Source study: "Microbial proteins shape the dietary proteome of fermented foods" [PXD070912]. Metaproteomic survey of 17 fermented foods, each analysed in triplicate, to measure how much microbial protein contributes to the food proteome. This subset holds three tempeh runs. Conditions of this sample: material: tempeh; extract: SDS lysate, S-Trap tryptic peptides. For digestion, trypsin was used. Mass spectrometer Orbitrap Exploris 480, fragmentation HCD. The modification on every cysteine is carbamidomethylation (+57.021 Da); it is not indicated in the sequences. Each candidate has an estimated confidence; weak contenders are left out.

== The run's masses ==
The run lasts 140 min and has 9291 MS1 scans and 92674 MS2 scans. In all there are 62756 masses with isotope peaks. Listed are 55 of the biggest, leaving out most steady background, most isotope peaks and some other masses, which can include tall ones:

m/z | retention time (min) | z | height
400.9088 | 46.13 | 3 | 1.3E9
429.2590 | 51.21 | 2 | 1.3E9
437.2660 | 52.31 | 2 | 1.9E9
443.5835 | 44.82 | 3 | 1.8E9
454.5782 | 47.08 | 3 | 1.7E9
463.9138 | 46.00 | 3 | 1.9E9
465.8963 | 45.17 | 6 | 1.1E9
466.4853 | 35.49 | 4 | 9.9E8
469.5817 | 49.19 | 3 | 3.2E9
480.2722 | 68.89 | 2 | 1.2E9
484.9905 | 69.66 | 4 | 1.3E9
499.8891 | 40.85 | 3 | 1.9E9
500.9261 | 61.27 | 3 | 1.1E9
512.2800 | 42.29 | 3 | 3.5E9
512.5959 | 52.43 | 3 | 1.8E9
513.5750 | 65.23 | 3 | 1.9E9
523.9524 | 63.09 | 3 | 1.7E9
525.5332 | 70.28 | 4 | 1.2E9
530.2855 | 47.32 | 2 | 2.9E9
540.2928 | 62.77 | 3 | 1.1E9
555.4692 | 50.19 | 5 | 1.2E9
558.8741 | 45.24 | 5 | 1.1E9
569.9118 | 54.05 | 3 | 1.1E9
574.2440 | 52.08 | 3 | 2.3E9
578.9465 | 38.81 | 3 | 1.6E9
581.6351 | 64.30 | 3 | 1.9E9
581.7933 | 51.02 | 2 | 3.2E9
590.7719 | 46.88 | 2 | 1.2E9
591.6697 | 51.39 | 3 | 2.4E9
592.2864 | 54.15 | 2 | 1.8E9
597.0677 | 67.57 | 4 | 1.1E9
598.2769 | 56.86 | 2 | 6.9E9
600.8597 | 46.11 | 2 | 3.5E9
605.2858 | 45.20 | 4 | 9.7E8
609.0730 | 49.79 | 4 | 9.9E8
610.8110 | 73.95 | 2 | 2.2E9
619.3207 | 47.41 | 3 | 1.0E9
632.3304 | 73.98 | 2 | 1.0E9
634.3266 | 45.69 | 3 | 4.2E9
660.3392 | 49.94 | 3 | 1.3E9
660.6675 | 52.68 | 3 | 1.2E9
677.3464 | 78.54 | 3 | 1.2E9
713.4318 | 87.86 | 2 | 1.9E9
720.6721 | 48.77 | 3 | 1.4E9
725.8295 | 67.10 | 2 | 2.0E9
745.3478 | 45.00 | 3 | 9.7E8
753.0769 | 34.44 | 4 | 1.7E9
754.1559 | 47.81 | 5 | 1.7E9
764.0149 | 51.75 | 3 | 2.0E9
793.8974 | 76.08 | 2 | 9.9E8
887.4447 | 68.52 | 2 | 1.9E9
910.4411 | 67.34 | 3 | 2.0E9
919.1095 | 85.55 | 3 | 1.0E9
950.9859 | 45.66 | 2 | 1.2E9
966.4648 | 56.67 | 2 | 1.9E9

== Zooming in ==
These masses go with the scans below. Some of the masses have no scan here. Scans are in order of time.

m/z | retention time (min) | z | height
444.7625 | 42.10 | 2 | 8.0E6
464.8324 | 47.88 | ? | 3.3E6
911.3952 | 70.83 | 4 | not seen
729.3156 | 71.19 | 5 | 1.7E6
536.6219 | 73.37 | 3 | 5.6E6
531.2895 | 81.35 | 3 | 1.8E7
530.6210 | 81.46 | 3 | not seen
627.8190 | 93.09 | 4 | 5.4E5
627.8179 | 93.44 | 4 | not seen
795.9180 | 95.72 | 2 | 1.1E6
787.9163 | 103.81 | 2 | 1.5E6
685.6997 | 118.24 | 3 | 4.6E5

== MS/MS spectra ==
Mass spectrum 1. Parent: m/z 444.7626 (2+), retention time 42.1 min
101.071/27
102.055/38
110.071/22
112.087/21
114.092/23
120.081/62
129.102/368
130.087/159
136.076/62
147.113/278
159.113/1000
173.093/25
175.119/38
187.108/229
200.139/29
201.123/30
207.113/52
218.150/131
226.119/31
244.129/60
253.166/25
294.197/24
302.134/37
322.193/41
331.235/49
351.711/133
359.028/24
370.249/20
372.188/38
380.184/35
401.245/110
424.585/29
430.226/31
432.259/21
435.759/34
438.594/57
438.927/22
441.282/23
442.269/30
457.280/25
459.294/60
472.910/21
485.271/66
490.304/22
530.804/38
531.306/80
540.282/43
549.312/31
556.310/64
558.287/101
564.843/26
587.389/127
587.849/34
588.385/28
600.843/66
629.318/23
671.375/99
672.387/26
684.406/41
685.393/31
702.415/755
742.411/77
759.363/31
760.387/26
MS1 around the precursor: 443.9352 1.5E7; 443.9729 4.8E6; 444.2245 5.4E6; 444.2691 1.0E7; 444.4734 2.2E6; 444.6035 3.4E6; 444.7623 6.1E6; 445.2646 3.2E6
Matched peaks:
- 147.11: y1 +K
- 218.15: y2 +A
- 331.24: y3 +I
- 459.29: y4 +Q
- 587.39: y5 +K
- 294.20: y5(2+)
- 702.42: y6 +D
- 351.71: y6(2+)
- 401.25: y7(2+) +V
- 187.11: b2 +SV
- 302.13: b3 +D
- 430.23: b4 +K
- 558.29: b5 +Q
- 671.38: b6 +I
- 742.41: b7 +A
- 129.10: y1-H2O
- 130.09: y1-NH3
- 200.14: y2-H2O
- 201.12: y2-NH3
- 441.28: y4-H2O
- 442.27: y4-NH3
- 684.41: y6-H2O
- 685.39: y6-NH3
- 540.28: b5-H2O
- 159.11: a2
- 435.76: p-H2O(2+)
- 244.13: DK internal
- 372.19: DKQ internal
- 485.27: DKQI internal
- 101.07: Q immonium
Proposed peptide: SVDKQIAK (high)

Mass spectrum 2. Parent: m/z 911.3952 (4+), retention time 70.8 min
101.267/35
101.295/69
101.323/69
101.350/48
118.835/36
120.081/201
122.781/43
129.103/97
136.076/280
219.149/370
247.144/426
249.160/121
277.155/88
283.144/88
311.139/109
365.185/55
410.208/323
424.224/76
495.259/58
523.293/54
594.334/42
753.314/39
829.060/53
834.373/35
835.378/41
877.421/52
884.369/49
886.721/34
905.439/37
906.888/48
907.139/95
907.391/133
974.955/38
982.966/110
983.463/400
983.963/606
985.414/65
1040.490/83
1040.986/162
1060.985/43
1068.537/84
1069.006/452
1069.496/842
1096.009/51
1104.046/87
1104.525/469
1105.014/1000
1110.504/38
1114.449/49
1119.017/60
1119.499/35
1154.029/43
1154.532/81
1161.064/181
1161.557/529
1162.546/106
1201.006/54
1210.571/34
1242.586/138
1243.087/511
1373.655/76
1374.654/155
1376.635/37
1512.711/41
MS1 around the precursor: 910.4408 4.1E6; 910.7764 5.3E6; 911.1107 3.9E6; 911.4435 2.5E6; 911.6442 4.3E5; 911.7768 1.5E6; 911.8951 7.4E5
Matched peaks:
- 753.31: y6
- 884.37: y7 +M
- 985.41: y8 +T
- 1114.45: y9 +E
- 835.38: y21(3+)
- 1201.01: b21(2+)
- 886.72: b23(3+) +KE
- 311.14: y5-H2O(2+)
- 906.89: p-H2O(4+)
- 907.14: p-NH3(4+)
- 136.08: Y immonium
- 907.39: p-NH3(4+)+i
Proposed peptide: TNWTYDSAEARREADEMSESAKETMNEGYDR (low)
Another precursor seems to contribute: VFYLAGNPDIEHPETMQQQQQQK [z=3] - b2 247.14, b3 410.21, b4 523.29, b5 594.33, y11 1373.66

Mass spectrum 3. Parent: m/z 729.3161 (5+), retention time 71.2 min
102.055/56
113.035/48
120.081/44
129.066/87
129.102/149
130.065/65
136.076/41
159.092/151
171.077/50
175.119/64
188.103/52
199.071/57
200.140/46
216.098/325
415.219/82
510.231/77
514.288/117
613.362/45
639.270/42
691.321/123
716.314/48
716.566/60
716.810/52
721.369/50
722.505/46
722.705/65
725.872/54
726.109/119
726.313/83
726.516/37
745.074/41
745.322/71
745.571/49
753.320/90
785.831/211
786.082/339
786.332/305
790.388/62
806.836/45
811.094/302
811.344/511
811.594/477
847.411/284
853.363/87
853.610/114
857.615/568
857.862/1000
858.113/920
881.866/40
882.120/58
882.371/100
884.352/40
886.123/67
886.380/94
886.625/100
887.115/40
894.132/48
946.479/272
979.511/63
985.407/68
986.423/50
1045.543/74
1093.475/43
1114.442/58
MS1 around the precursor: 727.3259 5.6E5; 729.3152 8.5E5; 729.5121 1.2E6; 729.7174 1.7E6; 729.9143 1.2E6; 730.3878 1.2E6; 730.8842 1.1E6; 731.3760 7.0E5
Matched peaks:
- 175.12: y1 +R
- 510.23: y4 +GYD
- 639.27: y5 +E
- 753.32: y6 +N
- 884.35: y7 +M
- 985.41: y8 +T
- 1114.44: y9 +E
- 216.10: b2 +TN
- 199.07: b2-NH3
- 188.10: a2
- 102.06: E immonium
- 136.08: Y immonium
- 159.09: W immonium
Proposed peptide: TNWTYDSAEARREADEMSESAKETMNEGYDR (fairly high)

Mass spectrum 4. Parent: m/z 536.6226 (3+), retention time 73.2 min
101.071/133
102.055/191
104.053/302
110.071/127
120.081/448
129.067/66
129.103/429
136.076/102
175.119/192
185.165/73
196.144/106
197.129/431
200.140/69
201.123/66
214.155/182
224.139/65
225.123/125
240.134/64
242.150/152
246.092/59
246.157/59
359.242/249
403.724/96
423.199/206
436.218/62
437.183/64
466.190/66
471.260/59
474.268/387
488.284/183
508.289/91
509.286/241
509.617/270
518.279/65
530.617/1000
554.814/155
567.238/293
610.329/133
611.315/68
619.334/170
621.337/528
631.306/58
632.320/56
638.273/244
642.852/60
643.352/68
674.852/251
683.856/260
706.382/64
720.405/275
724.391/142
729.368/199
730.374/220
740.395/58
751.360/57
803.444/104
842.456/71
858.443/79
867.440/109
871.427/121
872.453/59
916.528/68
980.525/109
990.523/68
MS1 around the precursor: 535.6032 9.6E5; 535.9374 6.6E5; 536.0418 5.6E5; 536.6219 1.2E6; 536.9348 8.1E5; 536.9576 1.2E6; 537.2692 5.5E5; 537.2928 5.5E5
Matched peaks:
- 175.12: y1 +R
- 246.16: y2 +A
- 359.24: y3 +L
- 474.27: y4 +D
- 621.34: y5 +F
- 720.41: y6 +V
- 867.44: y7 +M[Oxidation]
- 980.53: y8 +L
- 554.81: y9(2+) +K
- 619.33: y10(2+) +E
- 683.86: y11(2+) +E
- 740.40: y12(2+) +L
- 242.15: b2 +QL
- 803.44: y7-CH4SO
- 916.53: y8-CH4SO
- 674.85: y11-H2O(2+)
- 224.14: b2-H2O
- 225.12: b2-NH3
- 724.39: b6-NH3
- 871.43: b7-NH3
- 436.22: b7-NH3(2+)
- 101.07: a1
- 214.16: a2
- 530.62: p-H2O(3+)
- 102.06: E immonium
- 104.05: M immonium
- 120.08: F immonium
Proposed peptide: QLEEKLM[Oxidation]VFDLAR (high)
Another precursor seems to contribute: MEKELINLATMCR [z=3] - y3 466.19, y4 567.24, y5 638.27, y6 751.36, b7 858.44

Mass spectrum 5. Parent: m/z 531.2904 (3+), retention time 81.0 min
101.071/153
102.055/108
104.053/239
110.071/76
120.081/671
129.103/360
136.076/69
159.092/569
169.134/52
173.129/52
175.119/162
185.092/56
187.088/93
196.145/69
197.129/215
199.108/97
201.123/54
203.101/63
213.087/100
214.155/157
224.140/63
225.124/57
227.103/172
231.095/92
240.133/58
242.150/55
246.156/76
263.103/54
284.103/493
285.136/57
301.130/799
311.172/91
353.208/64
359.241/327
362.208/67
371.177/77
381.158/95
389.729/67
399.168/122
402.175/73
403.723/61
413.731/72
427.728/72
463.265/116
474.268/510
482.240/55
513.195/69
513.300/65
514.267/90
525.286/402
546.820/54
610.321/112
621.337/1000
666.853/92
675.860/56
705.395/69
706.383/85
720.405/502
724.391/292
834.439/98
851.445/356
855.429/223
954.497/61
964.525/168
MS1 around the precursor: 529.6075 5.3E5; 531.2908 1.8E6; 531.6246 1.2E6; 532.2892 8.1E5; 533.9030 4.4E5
Relative to scan 4, the neutral mass is about 16.00 Da lighter. Recurring here: that scan's b2, y1, y2, y3, y4, y5 and y6. Moved by the same mass, divided by the ion's charge: scan 4's y7 to 851.45, y8 to 964.53, y9(2+) to 546.82, y11(2+) to 675.86.
Matched peaks:
- 175.12: y1 +R
- 246.16: y2 +A
- 359.24: y3 +L
- 474.27: y4 +D
- 621.34: y5 +F
- 311.17: y5(2+)
- 720.41: y6 +V
- 851.45: y7 +M
- 964.53: y8 +L
- 546.82: y9(2+) +K
- 675.86: y11(2+) +EE
- 242.15: b2 +QL
- 666.85: y11-H2O(2+)
- 224.14: b2-H2O
- 225.12: b2-NH3
- 610.32: b5-H2O
- 724.39: b6-NH3
- 362.21: b6-H2O(2+)
- 855.43: b7-NH3
- 427.73: b7-H2O(2+)
- 954.50: b8-NH3
- 101.07: a1
- 214.16: a2
- 525.29: p-H2O(3+)
- 263.10: FD internal
- 102.06: E immonium
- 104.05: M immonium
- 120.08: F immonium
Proposed peptide: QLEEKLMVFDLAR (high)

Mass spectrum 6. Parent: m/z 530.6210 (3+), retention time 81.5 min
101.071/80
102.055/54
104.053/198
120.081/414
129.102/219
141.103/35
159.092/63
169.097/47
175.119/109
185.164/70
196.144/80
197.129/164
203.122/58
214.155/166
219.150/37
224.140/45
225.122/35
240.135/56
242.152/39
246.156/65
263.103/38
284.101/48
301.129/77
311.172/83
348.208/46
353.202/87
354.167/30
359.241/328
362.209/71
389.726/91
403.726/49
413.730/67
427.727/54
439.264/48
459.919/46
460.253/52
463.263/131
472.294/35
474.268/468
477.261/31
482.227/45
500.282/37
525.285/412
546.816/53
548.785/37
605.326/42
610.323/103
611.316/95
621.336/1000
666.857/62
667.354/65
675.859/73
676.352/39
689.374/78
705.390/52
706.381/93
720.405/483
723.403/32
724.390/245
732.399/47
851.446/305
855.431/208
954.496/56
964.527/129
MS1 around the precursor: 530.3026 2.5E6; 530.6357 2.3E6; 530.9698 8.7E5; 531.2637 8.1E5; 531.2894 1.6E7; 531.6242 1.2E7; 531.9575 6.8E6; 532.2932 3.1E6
Relative to scan 4, this peptide measures about 18.00 Da lighter. Shared peaks include that scan's b2, y1, y2, y3, y4, y5 and y6.
Matched peaks:
- 175.12: y1 +R
- 246.16: y2 +A
- 359.24: y3 +L
- 474.27: y4 +D
- 621.34: y5 +F
- 311.17: y5(2+)
- 720.41: y6 +V
- 242.15: b2 +QL
- 482.23: b4 +EE[Dehydrated]
- 610.32: b5 +K
- 723.40: b6 +L
- 362.21: b6(2+)
- 224.14: b2-H2O
- 225.12: b2-NH3
- 354.17: b3-NH3
- 705.39: b6-H2O
- 706.38: b6-NH3
- 353.20: b6-H2O(2+)
- 101.07: a1
- 214.16: a2
- 240.14: E[Dehydrated]K internal
- 263.10: FD internal
- 102.06: E immonium
- 104.05: M immonium
- 120.08: F immonium
Proposed peptide: QLEE[Dehydrated]KLM[Oxidation]VFDLAR (medium); QLE[Dehydrated]EKLM[Oxidation]VFDLAR (very low)
Localization is not certain.

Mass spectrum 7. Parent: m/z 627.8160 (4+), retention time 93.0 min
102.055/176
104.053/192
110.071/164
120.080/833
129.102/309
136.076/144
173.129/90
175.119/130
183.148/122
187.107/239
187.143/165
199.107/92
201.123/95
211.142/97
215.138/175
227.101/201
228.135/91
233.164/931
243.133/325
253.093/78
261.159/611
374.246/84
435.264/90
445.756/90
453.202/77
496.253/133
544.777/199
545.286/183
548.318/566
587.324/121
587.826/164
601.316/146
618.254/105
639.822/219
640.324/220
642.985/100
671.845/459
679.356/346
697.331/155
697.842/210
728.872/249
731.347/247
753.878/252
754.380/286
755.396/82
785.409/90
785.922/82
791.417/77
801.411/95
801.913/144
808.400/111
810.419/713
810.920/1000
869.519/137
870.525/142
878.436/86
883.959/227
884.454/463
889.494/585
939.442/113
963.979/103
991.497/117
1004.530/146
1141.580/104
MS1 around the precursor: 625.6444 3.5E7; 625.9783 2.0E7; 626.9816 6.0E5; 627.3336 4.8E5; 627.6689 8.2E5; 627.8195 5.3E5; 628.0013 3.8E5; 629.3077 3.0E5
Matched peaks:
- 671.85: y11(2+)
- 728.87: y12(2+) +N
- 785.41: y13(2+) +I
- 963.98: y16(2+) +PEM
- 642.99: y16(3+)
- 243.13: b2 +LE
- 679.36: b6
- 808.40: b7 +E
- 939.44: b8 +M
- 129.10: y1-H2O
- 187.11: y2-NH3
- 435.26: b4-H2O
- 215.14: a2
- 102.06: E immonium
- 104.05: M immonium
- 110.07: H immonium
- 136.08: Y immonium
Proposed peptide: LEIPEPEMINPLADYWKQHGK (fairly high)
Another precursor seems to contribute: LFLLDHHDPIMPYLR [z=3] - y1 175.12, b2 261.16, y4 548.32, y7 889.49, b8 991.50, y9 1141.58

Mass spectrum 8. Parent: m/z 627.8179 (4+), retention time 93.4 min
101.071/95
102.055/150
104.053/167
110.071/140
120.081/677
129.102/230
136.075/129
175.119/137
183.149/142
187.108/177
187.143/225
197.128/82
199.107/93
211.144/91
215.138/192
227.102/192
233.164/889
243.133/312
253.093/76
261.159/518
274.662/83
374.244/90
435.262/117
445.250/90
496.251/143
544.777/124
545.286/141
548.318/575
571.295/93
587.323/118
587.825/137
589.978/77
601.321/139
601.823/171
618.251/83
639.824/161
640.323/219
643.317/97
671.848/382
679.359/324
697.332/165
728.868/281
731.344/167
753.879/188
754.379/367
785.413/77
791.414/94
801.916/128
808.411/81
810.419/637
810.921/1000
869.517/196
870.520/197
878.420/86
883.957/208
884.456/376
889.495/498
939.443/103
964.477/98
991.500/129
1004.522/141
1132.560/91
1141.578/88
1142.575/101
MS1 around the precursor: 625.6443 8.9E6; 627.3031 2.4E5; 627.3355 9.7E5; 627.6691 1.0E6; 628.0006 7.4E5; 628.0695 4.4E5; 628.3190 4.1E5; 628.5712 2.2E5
The same precursor as scan 7 and at about the same time. The peaks in common include that scan's b2, b6, b7, b8, y11(2+), y12(2+) and y13(2+).
Matched peaks:
- 1132.56: y9
- 671.85: y11(2+) +PL
- 728.87: y12(2+) +N
- 785.41: y13(2+) +I
- 243.13: b2 +LE
- 679.36: b6
- 808.41: b7 +E
- 939.44: b8 +M
- 129.10: y1-H2O
- 187.11: y2-NH3
- 435.26: b4-H2O
- 215.14: a2
- 101.07: Q immonium
- 102.06: E immonium
- 104.05: M immonium
- 110.07: H immonium
- 136.08: Y immonium
Proposed peptide: LEIPEPEMINPLADYWKQHGK (fairly high)
Another precursor seems to contribute: LFLLDHHDPIMPYLR [z=3] - y1 175.12, b2 261.16, b3 374.24, y4 548.32, y7 889.50, b8 991.50, y8 1004.52, y9 1141.58

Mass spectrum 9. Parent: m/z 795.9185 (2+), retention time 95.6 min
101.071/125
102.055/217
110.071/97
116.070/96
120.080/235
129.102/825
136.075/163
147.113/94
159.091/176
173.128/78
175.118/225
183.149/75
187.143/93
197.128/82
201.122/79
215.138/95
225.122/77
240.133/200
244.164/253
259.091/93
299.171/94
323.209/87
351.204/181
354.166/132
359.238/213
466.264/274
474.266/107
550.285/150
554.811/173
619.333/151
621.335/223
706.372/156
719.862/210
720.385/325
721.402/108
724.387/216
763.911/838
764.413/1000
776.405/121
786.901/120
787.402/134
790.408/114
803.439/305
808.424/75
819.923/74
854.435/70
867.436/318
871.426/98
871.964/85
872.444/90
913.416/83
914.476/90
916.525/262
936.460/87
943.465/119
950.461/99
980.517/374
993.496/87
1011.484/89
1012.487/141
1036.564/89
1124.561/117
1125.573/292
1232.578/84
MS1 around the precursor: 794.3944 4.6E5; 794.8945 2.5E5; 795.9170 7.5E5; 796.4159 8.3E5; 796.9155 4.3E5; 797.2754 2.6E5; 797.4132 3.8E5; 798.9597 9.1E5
Relative to scan 4, this peptide measures about 17.02 Da lighter. Recurring here: scan 4's y1, y3, y4, y5, y7, y8, y9(2+) and y10(2+). Moved by the same mass: that scan's b2 to 225.12.
Matched peaks:
- 175.12: y1 +R
- 359.24: y3 +LA
- 474.27: y4 +D
- 621.34: y5 +F
- 867.44: y7 +M[Oxidation]V
- 980.52: y8 +L
- 554.81: y9(2+) +K
- 619.33: y10(2+) +E
- 225.12: b2 +[Gln->pyro-Glu]-QL
- 354.17: b3 +E
- 724.39: b6 +EKL
- 871.43: b7 +M[Oxidation]
- 1232.58: b10 +VFD
- 803.44: y7-CH4SO
- 916.53: y8-CH4SO
- 706.37: b6-H2O
- 197.13: a2
- 763.91: p-CH4SO(2+)
- 786.90: p-H2O(2+)
- 787.40: p-NH3(2+)
- 101.07: Q immonium
- 102.06: E immonium
- 120.08: F immonium
- 764.41: p-CH4SO(2+)+i
Proposed peptide: [Gln->pyro-Glu]-QLEEKLM[Oxidation]VFDLAR (high)

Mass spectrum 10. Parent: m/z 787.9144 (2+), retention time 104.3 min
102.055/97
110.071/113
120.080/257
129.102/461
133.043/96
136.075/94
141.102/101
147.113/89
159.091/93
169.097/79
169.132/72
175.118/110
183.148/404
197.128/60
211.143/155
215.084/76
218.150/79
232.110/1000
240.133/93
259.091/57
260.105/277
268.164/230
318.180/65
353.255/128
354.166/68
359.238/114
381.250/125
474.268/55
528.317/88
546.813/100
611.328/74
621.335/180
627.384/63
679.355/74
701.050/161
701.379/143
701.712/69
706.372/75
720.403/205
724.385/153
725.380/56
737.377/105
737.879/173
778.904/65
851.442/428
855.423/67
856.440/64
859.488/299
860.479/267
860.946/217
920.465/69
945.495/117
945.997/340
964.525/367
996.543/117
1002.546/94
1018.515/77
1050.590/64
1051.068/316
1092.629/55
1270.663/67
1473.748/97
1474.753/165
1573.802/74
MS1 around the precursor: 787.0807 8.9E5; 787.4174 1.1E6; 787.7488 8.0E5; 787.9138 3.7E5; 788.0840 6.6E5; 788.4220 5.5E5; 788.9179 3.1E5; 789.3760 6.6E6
Relative to scan 9, this peptide measures about 16.01 Da lighter. The peaks in common include that scan's b3, b6, y1, y3, y4 and y5. Shifted by that mass, divided by the ion's charge: scan 9's b7 to 855.42, y7 to 851.44, y8 to 964.53, y9(2+) to 546.81, y10(2+) to 611.33.
Matched peaks:
- 175.12: y1 +R
- 359.24: y3 +LA
- 474.27: y4 +D
- 621.34: y5 +F
- 720.40: y6 +V
- 851.44: y7 +M
- 964.53: y8 +L
- 1092.63: y9 +K
- 546.81: y9(2+)
- 611.33: y10(2+) +E
- 354.17: b3 +[Gln->pyro-Glu]-QLE
- 724.39: b6 +EKL
- 855.42: b7 +M
- 706.37: b6-H2O
- 197.13: a2
- 778.90: p-H2O(2+)
- 102.06: E immonium
- 120.08: F immonium
Proposed peptide: [Gln->pyro-Glu]-QLEEKLMVFDLAR (high)

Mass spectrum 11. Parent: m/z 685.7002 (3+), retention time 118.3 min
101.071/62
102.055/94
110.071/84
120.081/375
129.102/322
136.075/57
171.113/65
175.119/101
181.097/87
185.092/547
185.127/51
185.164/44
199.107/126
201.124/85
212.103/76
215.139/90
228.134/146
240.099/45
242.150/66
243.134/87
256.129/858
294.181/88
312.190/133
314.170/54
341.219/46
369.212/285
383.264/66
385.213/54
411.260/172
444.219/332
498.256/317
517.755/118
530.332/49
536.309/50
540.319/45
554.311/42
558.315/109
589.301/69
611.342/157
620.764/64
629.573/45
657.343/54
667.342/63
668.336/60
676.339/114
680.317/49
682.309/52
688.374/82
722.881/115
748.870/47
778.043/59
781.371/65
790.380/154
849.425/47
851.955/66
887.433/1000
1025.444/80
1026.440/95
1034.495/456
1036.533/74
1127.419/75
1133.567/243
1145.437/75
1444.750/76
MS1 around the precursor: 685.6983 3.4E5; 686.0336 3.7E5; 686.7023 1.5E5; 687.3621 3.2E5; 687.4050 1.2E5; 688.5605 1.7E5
Matched peaks:
- 175.12: y1 +R
- 589.30: y5
- 676.34: y6 +S
- 790.38: y7 +N
- 887.43: y8 +P
- 444.22: y8(2+)
- 1034.50: y9 +F
- 517.76: y9(2+)
- 1133.57: y10 +V
- 1444.75: y13 +PTI
- 722.88: y13(2+)
- 185.09: b2 +[Acetyl]-AA
- 256.13: b3 +A
- 369.21: b4 +I
- 498.26: b5 +E
- 611.34: b6 +I
- 228.13: a3
- 341.22: a4
- 171.11: PT-CO internal
- 181.10: PT-H2O internal
- 185.13: AI internal
- 199.11: PT internal
- 212.10: PN internal
- 215.14: TI internal
- 243.13: IE internal
- 294.18: IPT-H2O internal
- 312.19: IPT internal
- 314.17: AIE internal
- 411.26: PTIV internal
- 101.07: Q immonium
- 102.06: E immonium
- 120.08: F immonium
Proposed peptide: [Acetyl]-AAAIEIPTIVFPNSSAQQR (high)

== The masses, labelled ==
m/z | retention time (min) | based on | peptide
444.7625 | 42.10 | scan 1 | SVDKQIAK
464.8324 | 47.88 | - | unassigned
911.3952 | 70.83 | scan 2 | TNWTYDSAEARREADEMSESAKETMNEGYDR (uncertain)
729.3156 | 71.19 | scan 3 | TNWTYDSAEARREADEMSESAKETMNEGYDR
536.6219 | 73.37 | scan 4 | QLEEKLM[Oxidation]VFDLAR
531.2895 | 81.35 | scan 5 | QLEEKLMVFDLAR
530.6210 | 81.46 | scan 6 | QLEE[Dehydrated]KLM[Oxidation]VFDLAR (site uncertain)
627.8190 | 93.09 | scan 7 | LEIPEPEMINPLADYWKQHGK
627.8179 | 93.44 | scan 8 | LEIPEPEMINPLADYWKQHGK
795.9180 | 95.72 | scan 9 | [Gln->pyro-Glu]-QLEEKLM[Oxidation]VFDLAR
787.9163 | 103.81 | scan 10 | [Gln->pyro-Glu]-QLEEKLMVFDLAR
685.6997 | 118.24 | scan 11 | [Acetyl]-AAAIEIPTIVFPNSSAQQR